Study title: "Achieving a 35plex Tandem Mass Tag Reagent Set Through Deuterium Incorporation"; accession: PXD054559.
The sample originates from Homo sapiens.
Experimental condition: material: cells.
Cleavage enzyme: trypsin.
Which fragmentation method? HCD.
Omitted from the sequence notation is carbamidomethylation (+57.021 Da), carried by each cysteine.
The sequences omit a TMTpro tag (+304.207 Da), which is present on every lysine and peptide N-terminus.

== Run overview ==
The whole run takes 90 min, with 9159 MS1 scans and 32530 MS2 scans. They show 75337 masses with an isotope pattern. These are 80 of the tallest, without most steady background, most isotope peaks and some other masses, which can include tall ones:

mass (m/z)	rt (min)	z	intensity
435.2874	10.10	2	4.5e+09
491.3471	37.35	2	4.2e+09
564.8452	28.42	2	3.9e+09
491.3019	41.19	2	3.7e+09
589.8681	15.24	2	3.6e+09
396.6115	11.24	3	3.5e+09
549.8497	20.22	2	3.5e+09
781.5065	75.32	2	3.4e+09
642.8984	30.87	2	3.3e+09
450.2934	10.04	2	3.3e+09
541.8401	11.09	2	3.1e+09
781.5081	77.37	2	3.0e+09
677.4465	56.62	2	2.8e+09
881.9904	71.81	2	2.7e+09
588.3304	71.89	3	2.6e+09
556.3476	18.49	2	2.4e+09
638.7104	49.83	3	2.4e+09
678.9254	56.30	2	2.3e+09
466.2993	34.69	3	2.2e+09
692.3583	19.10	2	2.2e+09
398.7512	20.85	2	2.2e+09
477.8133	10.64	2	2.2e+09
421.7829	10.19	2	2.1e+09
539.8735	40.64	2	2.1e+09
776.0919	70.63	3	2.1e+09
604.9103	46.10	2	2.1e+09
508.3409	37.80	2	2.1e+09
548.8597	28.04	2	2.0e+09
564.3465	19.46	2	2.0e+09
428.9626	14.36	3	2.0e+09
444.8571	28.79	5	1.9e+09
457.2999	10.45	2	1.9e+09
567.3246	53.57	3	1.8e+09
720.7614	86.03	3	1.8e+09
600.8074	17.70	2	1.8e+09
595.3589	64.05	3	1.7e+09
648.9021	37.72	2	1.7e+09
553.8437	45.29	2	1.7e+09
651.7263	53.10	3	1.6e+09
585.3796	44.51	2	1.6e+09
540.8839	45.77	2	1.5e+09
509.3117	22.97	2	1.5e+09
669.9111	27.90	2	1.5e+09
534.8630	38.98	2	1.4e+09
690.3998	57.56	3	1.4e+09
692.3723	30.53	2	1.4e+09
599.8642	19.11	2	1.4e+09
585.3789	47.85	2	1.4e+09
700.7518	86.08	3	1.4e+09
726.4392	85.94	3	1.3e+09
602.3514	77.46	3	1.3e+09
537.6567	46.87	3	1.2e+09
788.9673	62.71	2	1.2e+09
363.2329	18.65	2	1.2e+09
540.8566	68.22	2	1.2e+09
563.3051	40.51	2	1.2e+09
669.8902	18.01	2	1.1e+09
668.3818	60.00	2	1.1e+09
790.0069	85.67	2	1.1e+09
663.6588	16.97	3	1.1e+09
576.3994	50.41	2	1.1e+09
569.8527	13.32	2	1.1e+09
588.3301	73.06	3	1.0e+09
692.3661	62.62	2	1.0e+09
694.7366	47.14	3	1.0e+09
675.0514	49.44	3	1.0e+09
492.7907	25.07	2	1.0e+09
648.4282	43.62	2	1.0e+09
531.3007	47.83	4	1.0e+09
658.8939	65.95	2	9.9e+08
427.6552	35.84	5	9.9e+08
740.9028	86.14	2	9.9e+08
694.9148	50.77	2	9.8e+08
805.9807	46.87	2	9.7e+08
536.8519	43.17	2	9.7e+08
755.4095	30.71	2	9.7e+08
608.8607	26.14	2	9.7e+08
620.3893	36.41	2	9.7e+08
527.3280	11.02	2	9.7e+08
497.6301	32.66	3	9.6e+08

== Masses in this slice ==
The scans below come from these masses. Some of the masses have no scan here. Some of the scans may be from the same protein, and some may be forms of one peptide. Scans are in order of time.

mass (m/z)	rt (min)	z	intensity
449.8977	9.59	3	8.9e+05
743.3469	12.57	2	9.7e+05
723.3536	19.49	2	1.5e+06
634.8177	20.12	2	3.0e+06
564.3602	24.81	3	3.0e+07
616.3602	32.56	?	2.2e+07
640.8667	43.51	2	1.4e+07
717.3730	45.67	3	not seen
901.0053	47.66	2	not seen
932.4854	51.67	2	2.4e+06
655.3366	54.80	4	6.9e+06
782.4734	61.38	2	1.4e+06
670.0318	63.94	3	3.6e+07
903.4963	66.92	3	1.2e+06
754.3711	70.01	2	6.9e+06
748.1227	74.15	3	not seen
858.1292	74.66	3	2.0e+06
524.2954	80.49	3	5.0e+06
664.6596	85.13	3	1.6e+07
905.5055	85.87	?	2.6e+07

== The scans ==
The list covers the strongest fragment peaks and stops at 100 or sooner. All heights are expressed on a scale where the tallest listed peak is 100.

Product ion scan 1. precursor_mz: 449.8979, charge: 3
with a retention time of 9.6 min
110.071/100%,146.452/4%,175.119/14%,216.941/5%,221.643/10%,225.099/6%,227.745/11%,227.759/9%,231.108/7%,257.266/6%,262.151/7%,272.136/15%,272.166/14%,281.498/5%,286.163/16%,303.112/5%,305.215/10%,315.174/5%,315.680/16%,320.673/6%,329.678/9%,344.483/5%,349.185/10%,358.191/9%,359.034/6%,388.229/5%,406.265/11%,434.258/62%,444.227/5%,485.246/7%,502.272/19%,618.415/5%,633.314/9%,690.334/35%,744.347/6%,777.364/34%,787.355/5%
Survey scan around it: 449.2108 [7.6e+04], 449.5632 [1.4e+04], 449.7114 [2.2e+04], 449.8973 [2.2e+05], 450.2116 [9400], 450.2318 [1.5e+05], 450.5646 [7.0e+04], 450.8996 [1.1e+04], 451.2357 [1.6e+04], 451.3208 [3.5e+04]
Putative peptide: EHSGMNVNR
Chance of being right: 0.99
From: RNA-binding protein 6 (RBM6, P78332)
Peak identities: 110.071 H immonium, 175.119 y1, 225.099 int. HS, 272.136 y2-NH3, 286.163 b2 2+, 303.112 int. GMN, 305.215 intact tag, 320.673 b3-H2O 2+, 329.678 b3 2+, 349.185 b4-H2O 2+, 358.191 b4 2+, 388.229 y3, 406.265 a1, 434.258 b1, 444.227 prec-NH3 3+, 485.246 y4-NH3, 502.272 y4, 633.314 y5, 690.334 y6, 777.364 y7

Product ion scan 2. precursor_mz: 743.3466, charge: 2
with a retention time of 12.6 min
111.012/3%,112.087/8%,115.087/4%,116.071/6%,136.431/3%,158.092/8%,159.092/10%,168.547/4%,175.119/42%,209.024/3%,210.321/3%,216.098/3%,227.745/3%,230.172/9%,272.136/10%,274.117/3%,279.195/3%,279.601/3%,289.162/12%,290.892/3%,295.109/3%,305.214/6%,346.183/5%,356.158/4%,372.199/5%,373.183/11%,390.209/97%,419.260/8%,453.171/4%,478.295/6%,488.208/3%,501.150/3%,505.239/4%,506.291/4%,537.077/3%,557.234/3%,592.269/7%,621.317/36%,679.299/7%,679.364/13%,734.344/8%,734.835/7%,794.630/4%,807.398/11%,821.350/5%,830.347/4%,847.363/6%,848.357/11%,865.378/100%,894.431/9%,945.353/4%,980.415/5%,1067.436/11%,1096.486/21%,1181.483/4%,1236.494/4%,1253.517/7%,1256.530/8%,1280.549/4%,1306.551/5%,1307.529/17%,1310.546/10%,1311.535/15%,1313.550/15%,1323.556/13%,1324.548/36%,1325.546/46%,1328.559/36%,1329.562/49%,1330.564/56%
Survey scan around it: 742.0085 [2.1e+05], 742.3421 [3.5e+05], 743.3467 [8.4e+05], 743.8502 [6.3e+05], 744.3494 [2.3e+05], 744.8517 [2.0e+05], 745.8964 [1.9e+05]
Putative peptide: NSDWSSDTNR
Chance of being right: 0.99
From: RNA-binding protein 6 (RBM6, P78332)
Peak identities: 112.087 R-NH3 immonium, 158.092 y1-NH3, 159.092 W immonium, 175.119 y1, 216.098 int. TN, 272.136 y2-NH3, 274.117 int. WS, 289.162 y2, 305.214 intact tag, 372.199 y3-H2O, 373.183 y3-NH3, 390.209 y3, 419.260 b1, 478.295 a2, 488.208 y4-NH3, 505.239 y4, 506.291 b2, 592.269 y5, 621.317 b3, 679.299 y6, 734.344 prec-H2O 2+, 734.835 prec-NH3 2+, 807.398 b4, 847.363 y7-H2O, 848.357 y7-NH3, 865.378 y7, 894.431 b5, 980.415 y8, 1067.436 y9, 1096.486 b7

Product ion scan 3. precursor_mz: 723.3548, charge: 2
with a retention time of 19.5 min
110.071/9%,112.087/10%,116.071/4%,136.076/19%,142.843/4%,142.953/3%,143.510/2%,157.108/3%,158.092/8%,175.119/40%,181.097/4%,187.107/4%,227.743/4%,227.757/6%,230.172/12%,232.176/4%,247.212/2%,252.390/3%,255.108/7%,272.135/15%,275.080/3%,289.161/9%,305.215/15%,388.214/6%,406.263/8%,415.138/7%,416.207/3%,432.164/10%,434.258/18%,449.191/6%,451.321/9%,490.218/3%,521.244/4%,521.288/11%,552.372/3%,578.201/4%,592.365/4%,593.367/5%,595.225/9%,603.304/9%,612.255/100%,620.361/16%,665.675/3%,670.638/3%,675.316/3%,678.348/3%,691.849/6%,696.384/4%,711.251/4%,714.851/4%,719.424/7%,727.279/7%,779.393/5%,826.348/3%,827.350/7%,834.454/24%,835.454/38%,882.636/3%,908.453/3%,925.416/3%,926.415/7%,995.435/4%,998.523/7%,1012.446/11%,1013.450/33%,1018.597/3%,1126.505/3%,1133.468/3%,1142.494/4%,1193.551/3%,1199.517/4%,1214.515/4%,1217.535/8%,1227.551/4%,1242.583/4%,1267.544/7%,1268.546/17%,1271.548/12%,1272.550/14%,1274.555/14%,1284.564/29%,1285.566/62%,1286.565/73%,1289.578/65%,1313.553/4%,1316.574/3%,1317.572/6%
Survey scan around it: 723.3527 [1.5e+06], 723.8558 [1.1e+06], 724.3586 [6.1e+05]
Putative peptide: ESVVDYCNR
Chance of being right: 0.99
From: Translocation protein SEC62 (SEC62, Q99442)
Peak identities: 112.087 R-NH3 immonium, 136.076 Y immonium, 157.108 y1-H2O, 158.092 y1-NH3, 175.119 y1, 272.135 y2-NH3, 289.161 y2, 305.215 intact tag, 406.263 a1, 432.164 y3-NH3, 434.258 b1, 449.191 y3, 521.288 b2, 592.365 a3, 595.225 y4-NH3, 612.255 y4, 620.361 b3, 719.424 b4, 727.279 y5, 826.348 y6, 834.454 b5, 925.416 y7, 995.435 y8-NH3, 1012.446 y8

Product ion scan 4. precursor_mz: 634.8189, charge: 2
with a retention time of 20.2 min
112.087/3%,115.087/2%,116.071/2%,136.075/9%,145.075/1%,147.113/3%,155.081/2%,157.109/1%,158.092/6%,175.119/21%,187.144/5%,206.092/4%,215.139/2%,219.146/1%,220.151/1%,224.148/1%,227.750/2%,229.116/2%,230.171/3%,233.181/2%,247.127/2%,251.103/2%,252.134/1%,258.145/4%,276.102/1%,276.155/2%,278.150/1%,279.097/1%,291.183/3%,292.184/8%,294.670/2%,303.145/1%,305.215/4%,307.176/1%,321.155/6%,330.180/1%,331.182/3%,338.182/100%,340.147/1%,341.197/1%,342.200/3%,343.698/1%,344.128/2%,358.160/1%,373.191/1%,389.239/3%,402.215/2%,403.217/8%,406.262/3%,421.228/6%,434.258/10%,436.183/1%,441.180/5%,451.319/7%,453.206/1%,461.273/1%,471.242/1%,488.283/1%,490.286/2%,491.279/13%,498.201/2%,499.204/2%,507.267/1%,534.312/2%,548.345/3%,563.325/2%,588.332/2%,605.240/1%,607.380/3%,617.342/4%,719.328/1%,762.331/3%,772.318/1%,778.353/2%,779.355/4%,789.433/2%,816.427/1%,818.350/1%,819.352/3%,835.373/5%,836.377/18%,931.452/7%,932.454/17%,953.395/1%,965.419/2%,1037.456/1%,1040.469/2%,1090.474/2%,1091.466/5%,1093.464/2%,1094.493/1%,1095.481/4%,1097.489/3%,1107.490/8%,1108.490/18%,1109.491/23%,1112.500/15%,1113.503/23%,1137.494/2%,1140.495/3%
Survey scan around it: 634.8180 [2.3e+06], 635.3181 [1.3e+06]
Putative peptide: EGPPMDYR
Chance of being right: 0.99
From: RNA-binding protein 6 (RBM6, P78332)
Peak identities: 112.087 R-NH3 immonium, 136.075 Y immonium, 157.109 y1-H2O, 158.092 y1-NH3, 175.119 y1, 252.134 int. GPP, 305.215 intact tag, 321.155 y2-NH3, 338.182 y2, 344.128 int. PMD, 406.262 a1, 434.258 b1, 436.183 y3-NH3, 441.180 int. PPMD, 453.206 y3, 491.279 b2, 588.332 b3, 778.353 y6, 816.427 b5, 818.350 y7-NH3, 835.373 y7, 931.452 b6

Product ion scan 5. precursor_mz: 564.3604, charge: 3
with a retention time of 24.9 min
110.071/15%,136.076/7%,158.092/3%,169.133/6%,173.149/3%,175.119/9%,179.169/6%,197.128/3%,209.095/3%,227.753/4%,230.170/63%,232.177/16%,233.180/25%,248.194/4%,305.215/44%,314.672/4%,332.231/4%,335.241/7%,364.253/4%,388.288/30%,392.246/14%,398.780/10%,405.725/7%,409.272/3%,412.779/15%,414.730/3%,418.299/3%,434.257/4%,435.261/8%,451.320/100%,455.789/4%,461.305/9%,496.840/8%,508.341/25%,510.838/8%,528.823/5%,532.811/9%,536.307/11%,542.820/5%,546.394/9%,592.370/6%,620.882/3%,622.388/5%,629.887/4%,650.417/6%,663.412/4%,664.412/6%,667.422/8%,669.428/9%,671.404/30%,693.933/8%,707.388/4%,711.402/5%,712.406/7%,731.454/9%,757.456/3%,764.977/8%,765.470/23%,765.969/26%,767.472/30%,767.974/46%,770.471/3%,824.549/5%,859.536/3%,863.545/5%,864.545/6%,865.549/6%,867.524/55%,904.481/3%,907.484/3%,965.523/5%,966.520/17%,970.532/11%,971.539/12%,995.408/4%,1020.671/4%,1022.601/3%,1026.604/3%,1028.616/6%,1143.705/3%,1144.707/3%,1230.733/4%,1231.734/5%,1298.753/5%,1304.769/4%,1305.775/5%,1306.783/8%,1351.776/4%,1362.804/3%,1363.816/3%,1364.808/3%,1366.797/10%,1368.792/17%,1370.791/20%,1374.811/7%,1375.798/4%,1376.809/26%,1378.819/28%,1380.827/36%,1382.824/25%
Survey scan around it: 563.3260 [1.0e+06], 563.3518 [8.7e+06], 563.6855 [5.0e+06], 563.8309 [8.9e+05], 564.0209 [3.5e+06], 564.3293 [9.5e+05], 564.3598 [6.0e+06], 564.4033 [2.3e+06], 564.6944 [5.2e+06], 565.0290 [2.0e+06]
Putative peptide: SKPVYGK
Chance of being right: 0.99
From: Kynurenine--oxoglutarate transaminase 3 (KYAT3, Q6YP21)
Peak identities: 136.076 Y immonium, 305.215 intact tag, 364.253 a1, 392.246 b1, 412.779 b2 2+, 451.320 y1, 461.305 b3 2+, 508.341 y2, 510.838 b4 2+, 592.370 b5 2+, 620.882 b6 2+, 650.417 y6 2+, 671.404 y3, 770.471 y4, 824.549 b2, 867.524 y5, 1020.671 b4

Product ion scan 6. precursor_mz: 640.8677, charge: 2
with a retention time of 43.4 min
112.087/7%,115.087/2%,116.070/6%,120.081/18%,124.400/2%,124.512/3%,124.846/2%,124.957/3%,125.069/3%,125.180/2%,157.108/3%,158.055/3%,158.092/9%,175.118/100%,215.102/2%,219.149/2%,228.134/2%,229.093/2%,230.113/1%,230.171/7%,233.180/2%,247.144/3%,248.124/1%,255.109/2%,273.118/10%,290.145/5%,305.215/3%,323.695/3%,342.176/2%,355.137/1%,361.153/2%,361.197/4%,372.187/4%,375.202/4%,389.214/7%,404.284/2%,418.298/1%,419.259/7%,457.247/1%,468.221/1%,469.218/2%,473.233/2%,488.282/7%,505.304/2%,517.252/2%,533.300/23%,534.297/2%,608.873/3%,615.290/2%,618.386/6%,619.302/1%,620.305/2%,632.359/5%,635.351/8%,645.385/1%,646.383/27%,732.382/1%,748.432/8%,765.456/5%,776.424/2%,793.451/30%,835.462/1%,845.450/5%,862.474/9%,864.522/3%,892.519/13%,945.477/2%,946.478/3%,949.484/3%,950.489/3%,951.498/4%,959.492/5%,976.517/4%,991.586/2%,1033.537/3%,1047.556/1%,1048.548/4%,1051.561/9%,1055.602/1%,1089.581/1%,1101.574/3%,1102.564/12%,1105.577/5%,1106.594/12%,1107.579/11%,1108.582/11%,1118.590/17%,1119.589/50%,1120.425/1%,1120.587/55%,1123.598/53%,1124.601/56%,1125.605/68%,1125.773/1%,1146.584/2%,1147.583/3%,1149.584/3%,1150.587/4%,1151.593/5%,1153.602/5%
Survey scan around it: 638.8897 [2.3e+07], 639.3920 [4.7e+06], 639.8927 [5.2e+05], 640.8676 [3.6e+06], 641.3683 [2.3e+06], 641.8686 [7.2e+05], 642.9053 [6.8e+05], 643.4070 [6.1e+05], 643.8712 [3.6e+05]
Putative peptide: NNLFVVDR
Chance of being right: 0.99
From: AT-rich interactive domain-containing protein 1B (ARID1B, Q8NFD5)
Peak identities: 112.087 R-NH3 immonium, 120.081 F immonium, 157.108 y1-H2O, 158.092 y1-NH3, 175.118 y1, 273.118 y2-NH3, 290.145 y2, 305.215 intact tag, 372.187 y3-NH3, 375.202 int. NLF, 389.214 y3, 419.259 b1, 488.282 y4, 505.304 a2, 533.300 b2, 618.386 a3, 632.359 prec-NH3 2+, 635.351 y5, 646.383 b3, 748.432 y6, 765.456 a4, 776.424 b4-NH3, 793.451 b4, 845.450 y7-NH3, 862.474 y7, 864.522 a5, 892.519 b5, 991.586 b6, 1089.581 b7-NH3

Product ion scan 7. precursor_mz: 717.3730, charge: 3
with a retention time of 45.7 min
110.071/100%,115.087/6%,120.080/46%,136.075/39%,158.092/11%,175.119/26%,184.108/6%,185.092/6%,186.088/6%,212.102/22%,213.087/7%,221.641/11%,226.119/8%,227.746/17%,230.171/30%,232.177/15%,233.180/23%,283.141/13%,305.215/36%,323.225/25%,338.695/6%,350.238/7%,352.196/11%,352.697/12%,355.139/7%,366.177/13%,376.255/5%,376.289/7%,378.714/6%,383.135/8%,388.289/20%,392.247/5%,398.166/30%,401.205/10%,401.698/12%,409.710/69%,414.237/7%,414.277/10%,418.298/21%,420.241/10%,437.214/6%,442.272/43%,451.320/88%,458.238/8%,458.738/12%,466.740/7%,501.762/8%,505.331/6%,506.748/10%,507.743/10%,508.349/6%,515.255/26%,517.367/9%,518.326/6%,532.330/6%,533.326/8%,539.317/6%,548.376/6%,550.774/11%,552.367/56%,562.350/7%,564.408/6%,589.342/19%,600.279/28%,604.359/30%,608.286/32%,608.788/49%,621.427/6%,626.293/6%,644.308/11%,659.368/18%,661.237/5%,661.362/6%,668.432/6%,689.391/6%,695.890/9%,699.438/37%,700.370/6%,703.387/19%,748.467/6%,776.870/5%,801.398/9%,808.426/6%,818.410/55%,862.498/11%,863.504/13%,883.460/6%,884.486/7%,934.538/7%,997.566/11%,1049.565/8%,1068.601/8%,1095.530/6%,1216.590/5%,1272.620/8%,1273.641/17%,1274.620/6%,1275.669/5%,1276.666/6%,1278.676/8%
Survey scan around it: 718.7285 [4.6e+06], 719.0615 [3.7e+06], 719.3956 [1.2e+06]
Putative peptide: HFNDPNADAYFTK via the M+2 peak
Chance of being right: 0.99
From: PAN2-PAN3 deadenylation complex subunit PAN3 (PAN3, Q58A45)
Peak identities: 110.071 H immonium, 120.080 F immonium, 136.075 Y immonium, 158.092 int. NA-CO, 184.108 int. PN-CO, 185.092 int. DP-CO, 186.088 int. NA, 212.102 int. PN, 213.087 int. DP, 221.641 b1 2+, 283.141 int. PNA, 305.215 intact tag, 352.196 b3 2+, 352.697 b3 2+ isotope, 398.166 int. DPNA, 409.710 b4 2+, 414.277 a1, 442.272 b1, 451.320 y1, 458.238 b5 2+, 458.738 b5 2+ isotope, 506.748 b6-NH3 2+, 515.255 b6 2+, 550.774 b7 2+, 552.367 y2, 589.342 b2, 608.286 b8 2+, 608.788 b8 2+ isotope, 699.438 y3, 703.387 b3, 818.410 b4, 862.498 y4, 863.504 y4 isotope

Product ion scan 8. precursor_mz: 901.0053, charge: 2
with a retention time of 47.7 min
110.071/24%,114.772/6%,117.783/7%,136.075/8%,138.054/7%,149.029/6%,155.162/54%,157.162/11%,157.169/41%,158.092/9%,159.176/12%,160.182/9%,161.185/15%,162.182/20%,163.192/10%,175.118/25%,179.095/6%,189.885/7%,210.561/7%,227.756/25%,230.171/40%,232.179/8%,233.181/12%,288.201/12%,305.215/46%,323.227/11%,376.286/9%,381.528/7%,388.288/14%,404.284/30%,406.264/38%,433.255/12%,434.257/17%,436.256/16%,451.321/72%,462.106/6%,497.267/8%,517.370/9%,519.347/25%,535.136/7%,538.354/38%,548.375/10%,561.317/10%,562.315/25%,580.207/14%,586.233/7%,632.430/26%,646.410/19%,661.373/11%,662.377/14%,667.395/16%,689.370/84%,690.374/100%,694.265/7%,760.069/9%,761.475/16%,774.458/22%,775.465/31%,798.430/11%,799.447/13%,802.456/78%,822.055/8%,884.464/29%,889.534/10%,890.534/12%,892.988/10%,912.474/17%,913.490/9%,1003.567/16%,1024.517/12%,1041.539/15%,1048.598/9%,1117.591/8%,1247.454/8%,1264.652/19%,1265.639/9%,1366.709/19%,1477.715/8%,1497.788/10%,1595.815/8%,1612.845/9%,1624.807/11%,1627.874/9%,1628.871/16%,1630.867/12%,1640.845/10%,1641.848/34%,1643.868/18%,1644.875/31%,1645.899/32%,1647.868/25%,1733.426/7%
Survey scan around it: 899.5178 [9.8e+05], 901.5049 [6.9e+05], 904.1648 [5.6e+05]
Putative peptide: TLLEQNMESK
Chance of being right: 0.99
From: Girdin (CCDC88A, Q3V6T2)
Peak identities: 305.215 intact tag, 406.264 b1, 451.321 y1, 519.347 b2, 538.354 y2, 632.430 b3, 667.395 y3, 689.370 y9-H2O 2+, 761.475 b4, 798.430 y4, 889.534 b5, 912.474 y5, 1003.567 b6, 1117.591 b7-NH3, 1264.652 y8-H2O, 1265.639 y8-NH3

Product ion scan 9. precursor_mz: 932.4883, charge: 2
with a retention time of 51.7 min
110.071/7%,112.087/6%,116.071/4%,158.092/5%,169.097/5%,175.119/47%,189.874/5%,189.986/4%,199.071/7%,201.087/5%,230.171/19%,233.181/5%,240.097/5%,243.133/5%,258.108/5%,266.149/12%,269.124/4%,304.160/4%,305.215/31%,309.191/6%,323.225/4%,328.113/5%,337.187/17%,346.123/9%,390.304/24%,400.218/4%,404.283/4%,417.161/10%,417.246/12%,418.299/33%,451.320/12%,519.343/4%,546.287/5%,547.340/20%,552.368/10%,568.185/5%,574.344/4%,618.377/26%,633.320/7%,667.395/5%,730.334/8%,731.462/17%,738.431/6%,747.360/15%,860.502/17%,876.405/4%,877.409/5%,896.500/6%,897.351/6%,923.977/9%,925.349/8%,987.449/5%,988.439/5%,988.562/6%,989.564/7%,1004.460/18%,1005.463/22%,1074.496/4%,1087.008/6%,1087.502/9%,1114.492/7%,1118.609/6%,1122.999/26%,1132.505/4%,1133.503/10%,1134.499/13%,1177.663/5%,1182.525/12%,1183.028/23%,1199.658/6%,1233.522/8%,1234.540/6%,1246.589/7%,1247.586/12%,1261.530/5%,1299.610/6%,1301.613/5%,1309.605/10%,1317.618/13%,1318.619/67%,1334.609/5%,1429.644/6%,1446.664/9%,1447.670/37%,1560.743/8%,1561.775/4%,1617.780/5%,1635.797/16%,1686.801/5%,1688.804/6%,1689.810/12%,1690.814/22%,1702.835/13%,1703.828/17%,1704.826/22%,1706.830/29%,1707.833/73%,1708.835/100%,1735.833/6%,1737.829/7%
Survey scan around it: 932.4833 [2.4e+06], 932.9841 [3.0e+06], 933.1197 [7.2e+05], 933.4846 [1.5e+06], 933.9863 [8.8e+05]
Putative peptide: IEALEQENSELER
Chance of being right: 0.99
From: Girdin (CCDC88A, Q3V6T2)
Peak identities: 112.087 R-NH3 immonium, 158.092 y1-NH3, 175.119 y1, 304.160 y2, 305.215 intact tag, 390.304 a1, 400.218 y3-NH3, 417.246 y3, 418.299 b1, 519.343 a2, 546.287 y4, 547.340 b2, 618.377 b3, 633.320 y5, 730.334 y6-NH3, 731.462 b4, 747.360 y6, 860.502 b5, 876.405 y7, 923.977 prec-NH3 2+, 988.562 b6, 989.564 b6 isotope, 1004.460 y8, 1005.463 y8 isotope, 1133.503 y9, 1134.499 y9 isotope, 1246.589 y10, 1299.610 y11-H2O, 1317.618 y11, 1429.644 y12-NH3, 1446.664 y12

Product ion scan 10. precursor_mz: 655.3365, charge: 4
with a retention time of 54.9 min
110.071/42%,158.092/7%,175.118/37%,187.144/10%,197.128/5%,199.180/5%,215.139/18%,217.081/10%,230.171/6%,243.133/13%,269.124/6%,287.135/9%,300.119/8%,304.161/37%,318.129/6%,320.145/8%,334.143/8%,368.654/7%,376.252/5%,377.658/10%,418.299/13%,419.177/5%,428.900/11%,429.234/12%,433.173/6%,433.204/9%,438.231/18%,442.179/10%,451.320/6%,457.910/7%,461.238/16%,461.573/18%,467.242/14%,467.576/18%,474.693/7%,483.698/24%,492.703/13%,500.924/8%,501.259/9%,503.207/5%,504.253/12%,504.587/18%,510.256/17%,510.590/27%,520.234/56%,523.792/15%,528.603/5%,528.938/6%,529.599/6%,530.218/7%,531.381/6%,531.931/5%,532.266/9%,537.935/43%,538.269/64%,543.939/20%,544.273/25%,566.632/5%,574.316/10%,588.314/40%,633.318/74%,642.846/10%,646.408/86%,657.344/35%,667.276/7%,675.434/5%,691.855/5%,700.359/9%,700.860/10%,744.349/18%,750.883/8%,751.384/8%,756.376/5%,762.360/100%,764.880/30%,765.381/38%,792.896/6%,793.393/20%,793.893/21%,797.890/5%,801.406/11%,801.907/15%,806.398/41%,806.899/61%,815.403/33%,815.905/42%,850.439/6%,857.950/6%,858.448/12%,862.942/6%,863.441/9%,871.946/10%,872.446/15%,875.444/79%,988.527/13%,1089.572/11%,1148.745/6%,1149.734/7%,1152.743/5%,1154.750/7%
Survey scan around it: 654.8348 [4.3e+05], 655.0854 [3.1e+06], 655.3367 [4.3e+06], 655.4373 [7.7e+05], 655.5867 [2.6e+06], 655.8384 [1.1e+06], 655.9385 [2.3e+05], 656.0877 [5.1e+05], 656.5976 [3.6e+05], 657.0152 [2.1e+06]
Putative peptide: LIDERDEHSETIIELSEER via the M+1 peak
Chance of being right: 0.99
From: Girdin (CCDC88A, Q3V6T2)
Peak identities: 110.071 H immonium, 158.092 y1-NH3, 175.118 y1, 187.144 int. TI-CO, 197.128 int. TI-H2O, 215.139 int. TI, 217.081 int. SE, 243.133 int. IE, 287.135 y2-NH3, 300.119 int. SET-H2O, 304.161 y2, 318.129 int. SET, 418.299 b1, 433.204 y3, 467.242 b9 3+, 467.576 b9 3+ isotope, 503.207 y4-NH3, 510.256 b10 3+, 510.590 b10 3+ isotope, 520.234 y4, 523.792 b6 2+, 530.218 int. ERDE, 531.381 b2, 543.939 b11 3+, 544.273 b11 3+ isotope, 588.314 b7 2+, 633.318 y5, 646.408 b3, 700.359 b9 2+, 700.860 b9 2+ isotope, 744.349 y6-H2O, 762.360 y6, 764.880 b10 2+, 765.381 b10 2+ isotope, 806.398 b11-H2O 2+, 806.899 b11-H2O 2+ isotope, 815.403 b11 2+, 815.905 b11 2+ isotope, 862.942 b12-H2O 2+, 863.441 b12-H2O 2+ isotope, 871.946 b12 2+, 872.446 b12 2+ isotope, 875.444 y7, 988.527 y8, 1089.572 y9

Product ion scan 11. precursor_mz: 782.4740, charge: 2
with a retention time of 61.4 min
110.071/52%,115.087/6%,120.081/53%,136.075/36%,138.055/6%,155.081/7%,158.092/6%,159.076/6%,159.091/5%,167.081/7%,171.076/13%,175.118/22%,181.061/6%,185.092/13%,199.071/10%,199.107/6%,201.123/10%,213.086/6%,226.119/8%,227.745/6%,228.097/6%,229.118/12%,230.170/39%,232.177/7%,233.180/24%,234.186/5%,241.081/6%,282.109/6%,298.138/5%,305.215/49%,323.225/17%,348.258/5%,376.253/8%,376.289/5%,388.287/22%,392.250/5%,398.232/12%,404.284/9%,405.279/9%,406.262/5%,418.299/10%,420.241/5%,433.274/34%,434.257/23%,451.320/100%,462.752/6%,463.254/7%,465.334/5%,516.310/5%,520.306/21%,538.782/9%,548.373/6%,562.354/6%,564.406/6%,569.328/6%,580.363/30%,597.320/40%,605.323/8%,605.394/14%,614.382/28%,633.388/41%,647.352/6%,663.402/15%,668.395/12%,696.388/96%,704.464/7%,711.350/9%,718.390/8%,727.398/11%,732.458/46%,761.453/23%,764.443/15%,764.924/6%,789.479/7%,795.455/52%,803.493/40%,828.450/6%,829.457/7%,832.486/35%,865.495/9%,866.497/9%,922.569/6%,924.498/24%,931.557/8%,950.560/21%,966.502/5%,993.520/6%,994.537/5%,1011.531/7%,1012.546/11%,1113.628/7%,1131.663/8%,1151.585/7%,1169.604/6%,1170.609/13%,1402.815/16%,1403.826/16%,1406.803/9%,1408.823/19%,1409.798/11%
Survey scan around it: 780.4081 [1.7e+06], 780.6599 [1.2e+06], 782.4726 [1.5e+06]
Putative peptide: QSLVAFYK
Chance of being right: 0.99
From: Unhealthy ribosome biogenesis protein 2 homolog (URB2, Q14146)
Peak identities: 120.081 F immonium, 136.075 Y immonium, 305.215 intact tag, 405.279 a1, 433.274 b1, 451.320 y1, 520.306 b2, 605.394 a3, 614.382 y2, 633.388 b3, 704.464 a4, 732.458 b4, 761.453 y3, 803.493 b5, 832.486 y4, 922.569 a6, 931.557 y5, 950.560 b6, 1113.628 b7, 1131.663 y7

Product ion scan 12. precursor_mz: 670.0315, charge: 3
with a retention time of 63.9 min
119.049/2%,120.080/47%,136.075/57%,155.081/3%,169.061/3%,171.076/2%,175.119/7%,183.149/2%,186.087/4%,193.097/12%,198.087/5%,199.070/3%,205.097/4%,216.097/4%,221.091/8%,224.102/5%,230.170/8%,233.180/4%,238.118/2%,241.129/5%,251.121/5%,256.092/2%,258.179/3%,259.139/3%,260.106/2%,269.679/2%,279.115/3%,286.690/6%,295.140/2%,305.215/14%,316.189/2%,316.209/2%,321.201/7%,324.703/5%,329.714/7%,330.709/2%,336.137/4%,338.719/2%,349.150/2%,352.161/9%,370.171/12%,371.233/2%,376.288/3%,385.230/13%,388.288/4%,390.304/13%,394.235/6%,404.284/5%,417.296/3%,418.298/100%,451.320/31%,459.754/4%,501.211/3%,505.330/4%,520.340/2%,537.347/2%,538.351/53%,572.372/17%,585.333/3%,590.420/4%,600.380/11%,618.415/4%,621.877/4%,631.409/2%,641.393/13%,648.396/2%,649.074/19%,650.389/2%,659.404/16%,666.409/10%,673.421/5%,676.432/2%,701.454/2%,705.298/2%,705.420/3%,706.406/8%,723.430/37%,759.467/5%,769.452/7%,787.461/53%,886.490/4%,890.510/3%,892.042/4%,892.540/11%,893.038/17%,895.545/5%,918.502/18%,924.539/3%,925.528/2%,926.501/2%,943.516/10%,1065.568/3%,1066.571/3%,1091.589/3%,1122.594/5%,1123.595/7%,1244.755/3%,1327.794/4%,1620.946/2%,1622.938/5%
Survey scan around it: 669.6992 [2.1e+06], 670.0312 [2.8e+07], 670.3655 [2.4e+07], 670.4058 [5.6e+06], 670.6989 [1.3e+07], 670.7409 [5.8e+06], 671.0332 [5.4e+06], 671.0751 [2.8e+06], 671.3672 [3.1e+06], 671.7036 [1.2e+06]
Putative peptide: LPGSQMFGYGQSK
Chance of being right: 0.99
From: RNA-binding protein 6 (RBM6, P78332)
Peak identities: 120.080 F immonium, 136.075 Y immonium, 155.081 int. PG, 186.087 int. GQ, 193.097 int. GY-CO, 198.087 int. SQ-H2O, 205.097 int. FG, 216.097 int. SQ, 221.091 int. GY, 251.121 int. MF-CO, 260.106 int. QM, 269.679 y2 2+, 279.115 int. MF, 305.215 intact tag, 324.703 y3-H2O 2+, 336.137 int. MFG, 349.150 int. YGQ, 370.171 int. PGSQ, 390.304 a1, 418.298 b1, 451.320 y1, 501.211 int. PGSQM, 520.340 y2-H2O, 538.351 y2, 572.372 b3, 631.409 a4, 641.393 b4-H2O, 648.396 y3-H2O, 659.404 b4, 666.409 y3, 705.420 y4-H2O, 706.406 y4-NH3, 723.430 y4, 759.467 a5, 769.452 b5-H2O, 787.461 b5, 886.490 y5, 890.510 a6, 918.502 b6, 943.516 y6, 1065.568 b7, 1066.571 b7 isotope, 1122.594 b8, 1123.595 b8 isotope

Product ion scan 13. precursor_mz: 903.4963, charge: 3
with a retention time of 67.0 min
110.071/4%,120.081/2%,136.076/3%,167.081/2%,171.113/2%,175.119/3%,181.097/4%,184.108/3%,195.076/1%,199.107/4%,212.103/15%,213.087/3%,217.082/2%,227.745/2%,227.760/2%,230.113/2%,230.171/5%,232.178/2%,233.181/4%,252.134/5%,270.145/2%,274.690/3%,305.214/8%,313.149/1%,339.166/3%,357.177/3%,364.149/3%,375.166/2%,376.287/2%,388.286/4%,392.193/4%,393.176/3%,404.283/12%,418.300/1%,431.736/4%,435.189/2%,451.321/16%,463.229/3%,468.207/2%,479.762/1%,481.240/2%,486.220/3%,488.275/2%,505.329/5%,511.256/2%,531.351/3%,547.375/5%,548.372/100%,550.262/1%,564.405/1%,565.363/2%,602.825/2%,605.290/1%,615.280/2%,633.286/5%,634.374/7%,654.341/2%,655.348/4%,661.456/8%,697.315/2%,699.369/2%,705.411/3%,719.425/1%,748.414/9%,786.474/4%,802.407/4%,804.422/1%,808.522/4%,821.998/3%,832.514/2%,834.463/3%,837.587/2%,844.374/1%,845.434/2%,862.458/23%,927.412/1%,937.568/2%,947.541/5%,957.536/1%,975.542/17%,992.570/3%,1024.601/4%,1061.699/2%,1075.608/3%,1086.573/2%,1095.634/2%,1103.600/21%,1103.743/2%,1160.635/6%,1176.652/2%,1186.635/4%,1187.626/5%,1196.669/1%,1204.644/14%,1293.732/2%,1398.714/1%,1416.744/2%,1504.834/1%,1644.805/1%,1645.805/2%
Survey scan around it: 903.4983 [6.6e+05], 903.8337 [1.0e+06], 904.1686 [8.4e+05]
Putative peptide: VTENNLQTPNPTASEFIPK
Chance of being right: 0.99
From: PAN2-PAN3 deadenylation complex subunit PAN3 (PAN3, Q58A45)
Peak identities: 120.081 F immonium, 171.113 int. TP-CO, 181.097 int. TP-H2O, 184.108 int. PN-CO, 199.107 int. TP, 212.103 int. PN, 217.082 int. SE, 230.113 int. QT, 252.134 int. PTA-H2O, 270.145 int. PTA, 274.690 y2 2+, 305.214 intact tag, 313.149 int. TPN, 357.177 int. PTAS, 364.149 int. SEF, 376.287 a1, 404.283 b1, 435.189 int. ASEF, 451.321 y1, 481.240 int. PNPTA, 486.220 int. PTASE, 505.329 b2, 531.351 y2-NH3, 548.372 y2, 633.286 int. PTASEF, 634.374 b3, 661.456 y3, 748.414 b4, 808.522 y4, 834.463 a5, 845.434 b5-NH3, 862.458 b5, 937.568 y5, 947.541 a6, 957.536 b6-H2O, 975.542 b6, 1024.601 y6, 1075.608 a7, 1086.573 b7-NH3, 1095.634 y7, 1103.600 b7, 1176.652 a8, 1186.635 b8-H2O, 1187.626 b8-NH3, 1196.669 y8, 1204.644 b8, 1293.732 y9, 1398.714 b10-NH3, 1504.834 y11

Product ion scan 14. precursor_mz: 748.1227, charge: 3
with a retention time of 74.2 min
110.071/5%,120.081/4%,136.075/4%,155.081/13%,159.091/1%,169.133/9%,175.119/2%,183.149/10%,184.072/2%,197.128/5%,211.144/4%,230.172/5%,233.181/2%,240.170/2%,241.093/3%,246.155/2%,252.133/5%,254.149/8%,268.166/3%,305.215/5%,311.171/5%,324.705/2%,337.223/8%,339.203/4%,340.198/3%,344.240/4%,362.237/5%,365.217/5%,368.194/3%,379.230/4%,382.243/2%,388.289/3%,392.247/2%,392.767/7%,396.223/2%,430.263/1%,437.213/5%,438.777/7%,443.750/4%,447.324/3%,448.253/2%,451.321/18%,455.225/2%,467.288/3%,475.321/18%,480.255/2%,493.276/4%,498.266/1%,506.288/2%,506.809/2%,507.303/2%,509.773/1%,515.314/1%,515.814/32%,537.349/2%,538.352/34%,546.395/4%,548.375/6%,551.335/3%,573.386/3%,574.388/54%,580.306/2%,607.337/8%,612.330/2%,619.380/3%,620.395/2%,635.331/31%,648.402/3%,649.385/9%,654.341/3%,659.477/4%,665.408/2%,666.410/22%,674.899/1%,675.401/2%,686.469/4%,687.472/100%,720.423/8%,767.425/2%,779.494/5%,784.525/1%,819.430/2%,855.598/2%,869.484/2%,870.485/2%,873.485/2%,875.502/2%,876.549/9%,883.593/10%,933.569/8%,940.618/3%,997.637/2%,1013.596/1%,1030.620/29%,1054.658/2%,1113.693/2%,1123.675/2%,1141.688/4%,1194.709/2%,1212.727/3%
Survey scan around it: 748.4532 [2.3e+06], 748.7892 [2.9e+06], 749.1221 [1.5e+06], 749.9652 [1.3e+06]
Putative peptide: GLVLPVGGGSAPGPLQSK
Chance of being right: 0.90
From: Mediator of RNA polymerase II transcription subunit 25 (MED25, Q71SY5)
Peak identities: 155.081 int. PG, 169.133 int. PV-CO, 183.149 int. LP-CO, 197.128 int. PV, 211.144 int. LP, 252.133 int. PGP, 254.149 int. PVG, 268.166 int. GPL, 305.215 intact tag, 311.171 int. PVGG, 324.705 y3-H2O 2+, 339.203 int. PLQ, 362.237 b1, 365.217 int. PGPL, 368.194 int. PVGGG, 396.223 int. GPLQ, 430.263 y5-NH3 2+, 438.777 y5 2+, 447.324 a2, 451.321 y1, 455.225 int. PVGGGS, 467.288 y6 2+, 475.321 b2, 493.276 int. PGPLQ, 506.809 y7-H2O 2+, 507.303 y7-NH3 2+, 515.814 y7 2+, 538.352 y2, 546.395 a3, 551.335 y8 2+, 574.388 b3, 580.306 int. PGPLQS, 648.402 y3-H2O, 649.385 y3-NH3, 659.477 a4, 666.410 y3, 687.472 b4, 779.494 y4, 784.525 b5, 855.598 a6, 876.549 y5, 883.593 b6, 933.569 y6, 940.618 b7, 997.637 b8, 1013.596 y7-NH3, 1030.620 y7, 1054.658 b9, 1113.693 a10, 1123.675 b10-H2O, 1141.688 b10, 1194.709 b11-H2O, 1212.727 b11

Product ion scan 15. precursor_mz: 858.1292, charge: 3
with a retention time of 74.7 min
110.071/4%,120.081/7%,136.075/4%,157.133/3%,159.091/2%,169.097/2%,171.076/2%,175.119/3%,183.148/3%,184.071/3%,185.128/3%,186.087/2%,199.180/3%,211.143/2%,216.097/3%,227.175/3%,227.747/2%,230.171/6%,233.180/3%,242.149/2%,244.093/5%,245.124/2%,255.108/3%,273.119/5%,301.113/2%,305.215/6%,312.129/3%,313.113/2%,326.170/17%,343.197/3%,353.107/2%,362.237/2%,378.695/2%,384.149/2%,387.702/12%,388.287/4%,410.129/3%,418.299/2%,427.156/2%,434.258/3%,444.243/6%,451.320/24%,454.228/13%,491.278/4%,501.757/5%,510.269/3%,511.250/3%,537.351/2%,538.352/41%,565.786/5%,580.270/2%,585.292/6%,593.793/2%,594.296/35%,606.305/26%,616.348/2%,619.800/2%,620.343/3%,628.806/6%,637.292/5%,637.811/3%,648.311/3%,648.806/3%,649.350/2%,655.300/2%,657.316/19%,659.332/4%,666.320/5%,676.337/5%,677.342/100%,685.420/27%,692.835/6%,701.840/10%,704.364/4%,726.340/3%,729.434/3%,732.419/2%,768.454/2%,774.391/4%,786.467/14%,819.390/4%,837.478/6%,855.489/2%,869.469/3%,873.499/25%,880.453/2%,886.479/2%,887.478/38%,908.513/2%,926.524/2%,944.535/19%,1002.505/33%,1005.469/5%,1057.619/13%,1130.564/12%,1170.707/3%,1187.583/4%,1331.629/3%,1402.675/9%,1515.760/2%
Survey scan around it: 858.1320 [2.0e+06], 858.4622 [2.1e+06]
Putative peptide: GEDAPLDQGSGAILASTFSK
Chance of being right: 0.99
From: tRNA (guanine-N(7)-)-methyltransferase non-catalytic subunit WDR4 (WDR4, P57081)
Peak identities: 120.081 F immonium, 157.133 int. AI-CO, 169.097 int. AP, 183.148 int. PL-CO, 185.128 int. AI, 186.087 int. QG, 199.180 int. IL-CO, 211.143 int. PL, 216.097 int. SGA, 227.175 int. IL, 242.149 int. GAI, 244.093 int. DQ, 255.108 int. QGS-H2O, 273.119 int. QGS, 301.113 int. DQG, 305.215 intact tag, 326.170 int. PLD, 362.237 b1, 451.320 y1, 454.228 int. PLDQ, 491.278 b2, 511.250 int. PLDQG, 538.352 y2, 606.305 b3, 649.350 a4, 659.332 b4-H2O, 677.342 b4, 685.420 y3, 768.454 y4-H2O, 774.391 b5, 786.467 y4, 855.489 y5-H2O, 869.469 b6-H2O, 873.499 y5, 887.478 b6, 926.524 y6-H2O, 944.535 y6, 1002.505 b7, 1057.619 y7, 1130.564 b8, 1170.707 y8, 1187.583 b9, 1331.629 b11, 1402.675 b12, 1515.760 b13

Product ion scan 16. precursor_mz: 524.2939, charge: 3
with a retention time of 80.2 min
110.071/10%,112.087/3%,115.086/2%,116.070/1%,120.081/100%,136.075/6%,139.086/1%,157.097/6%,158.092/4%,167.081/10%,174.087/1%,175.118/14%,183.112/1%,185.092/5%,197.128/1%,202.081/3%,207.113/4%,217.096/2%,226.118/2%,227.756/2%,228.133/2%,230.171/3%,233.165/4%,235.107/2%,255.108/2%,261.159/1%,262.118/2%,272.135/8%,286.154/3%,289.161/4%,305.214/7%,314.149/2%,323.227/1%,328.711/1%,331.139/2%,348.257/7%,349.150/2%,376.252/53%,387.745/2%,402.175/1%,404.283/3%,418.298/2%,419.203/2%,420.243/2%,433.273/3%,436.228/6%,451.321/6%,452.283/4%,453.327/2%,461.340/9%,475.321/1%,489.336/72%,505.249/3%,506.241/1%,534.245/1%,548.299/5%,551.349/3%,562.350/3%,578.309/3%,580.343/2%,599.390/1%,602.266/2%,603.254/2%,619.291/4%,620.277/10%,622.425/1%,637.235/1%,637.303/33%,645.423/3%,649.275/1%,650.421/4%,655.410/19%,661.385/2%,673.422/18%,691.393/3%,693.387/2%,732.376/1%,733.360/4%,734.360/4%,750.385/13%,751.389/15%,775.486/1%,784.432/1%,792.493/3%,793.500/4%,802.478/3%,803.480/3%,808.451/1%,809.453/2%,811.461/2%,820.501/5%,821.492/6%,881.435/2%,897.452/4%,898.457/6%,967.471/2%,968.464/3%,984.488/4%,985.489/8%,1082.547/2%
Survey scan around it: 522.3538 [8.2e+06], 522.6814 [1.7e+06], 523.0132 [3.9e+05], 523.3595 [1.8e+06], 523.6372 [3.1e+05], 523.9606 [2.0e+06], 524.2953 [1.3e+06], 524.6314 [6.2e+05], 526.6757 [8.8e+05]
Putative peptide: AIPSFLNSFNR via the M+1 peak
Chance of being right: 0.99
From: Unhealthy ribosome biogenesis protein 2 homolog (URB2, Q14146)
Peak identities: 112.087 R-NH3 immonium, 120.081 F immonium, 157.097 int. PS-CO, 158.092 y1-NH3, 167.081 int. PS-H2O, 174.087 int. NS-CO, 175.118 y1, 185.092 int. PS, 202.081 int. NS, 207.113 int. SF-CO, 217.096 int. SF-H2O, 228.133 int. LN, 233.165 int. FL-CO, 235.107 int. SF, 261.159 int. FL, 262.118 int. FN, 272.135 y2-NH3, 289.161 y2, 305.214 intact tag, 331.139 int. NSF-H2O, 348.257 a1, 349.150 int. NSF, 376.252 b1, 419.203 y3-NH3, 436.228 y3, 461.340 a2, 489.336 b2, 505.249 y4-H2O, 506.241 y4-NH3, 619.291 y5-H2O, 620.277 y5-NH3, 637.303 y5, 645.423 a4, 655.410 b4-H2O, 673.422 b4, 732.376 y6-H2O, 733.360 y6-NH3, 734.360 y6-NH3 isotope, 750.385 y6, 751.389 y6 isotope, 792.493 a5, 793.500 a5 isotope, 802.478 b5-H2O, 803.480 b5-H2O isotope, 820.501 b5, 897.452 y7, 898.457 y7 isotope, 967.471 y8-NH3, 984.488 y8, 985.489 y8 isotope

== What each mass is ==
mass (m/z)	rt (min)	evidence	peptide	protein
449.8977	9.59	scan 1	EHSGMNVNR	RBM6
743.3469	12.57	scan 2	NSDWSSDTNR	RBM6
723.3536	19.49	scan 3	ESVVDYCNR	SEC62
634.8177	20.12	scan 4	EGPPMDYR	RBM6
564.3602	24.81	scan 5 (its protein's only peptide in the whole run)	SKPVYGK	KYAT3 (rests on one peptide)
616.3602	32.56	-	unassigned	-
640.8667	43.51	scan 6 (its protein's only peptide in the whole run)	NNLFVVDR	ARID1B (rests on one peptide)
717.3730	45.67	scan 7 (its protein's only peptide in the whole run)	HFNDPNADAYFTK via the M+2 peak	PAN3 (rests on one peptide)
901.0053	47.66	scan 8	TLLEQNMESK	CCDC88A
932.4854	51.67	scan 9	IEALEQENSELER	CCDC88A
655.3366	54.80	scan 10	LIDERDEHSETIIELSEER via the M+1 peak	CCDC88A
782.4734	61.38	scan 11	QSLVAFYK	URB2
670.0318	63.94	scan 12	LPGSQMFGYGQSK	RBM6
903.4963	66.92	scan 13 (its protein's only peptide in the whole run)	VTENNLQTPNPTASEFIPK	PAN3 (rests on one peptide)
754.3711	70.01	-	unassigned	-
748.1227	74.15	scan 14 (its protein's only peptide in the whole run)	GLVLPVGGGSAPGPLQSK	MED25 (rests on one peptide)
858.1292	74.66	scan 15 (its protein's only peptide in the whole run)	GEDAPLDQGSGAILASTFSK	WDR4 (rests on one peptide)
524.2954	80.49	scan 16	AIPSFLNSFNR via the M+1 peak	URB2
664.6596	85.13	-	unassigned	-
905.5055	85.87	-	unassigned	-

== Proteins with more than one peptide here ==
- Scans 1, 2, 4 and 12: 4 peptides of RNA-binding protein 6 (RBM6, P78332). These scans cover residues 129-136, 304-312, 413-425 and 771-780 of its 1123 residues.
- Scans 7 and 13: 2 peptides of PAN2-PAN3 deadenylation complex subunit PAN3 (PAN3, Q58A45). These scans cover residues 278-296 and 582-594 of its 887 residues.
- Scans 8, 9 and 10: 3 peptides of Girdin (CCDC88A, Q3V6T2). These scans cover residues 200-218, 658-670 and 1340-1349 of its 1871 residues.
- Scans 11 and 16: 2 peptides of Unhealthy ribosome biogenesis protein 2 homolog (URB2, Q14146). These scans cover residues 50-57 and 1388-1398 of its 1524 residues.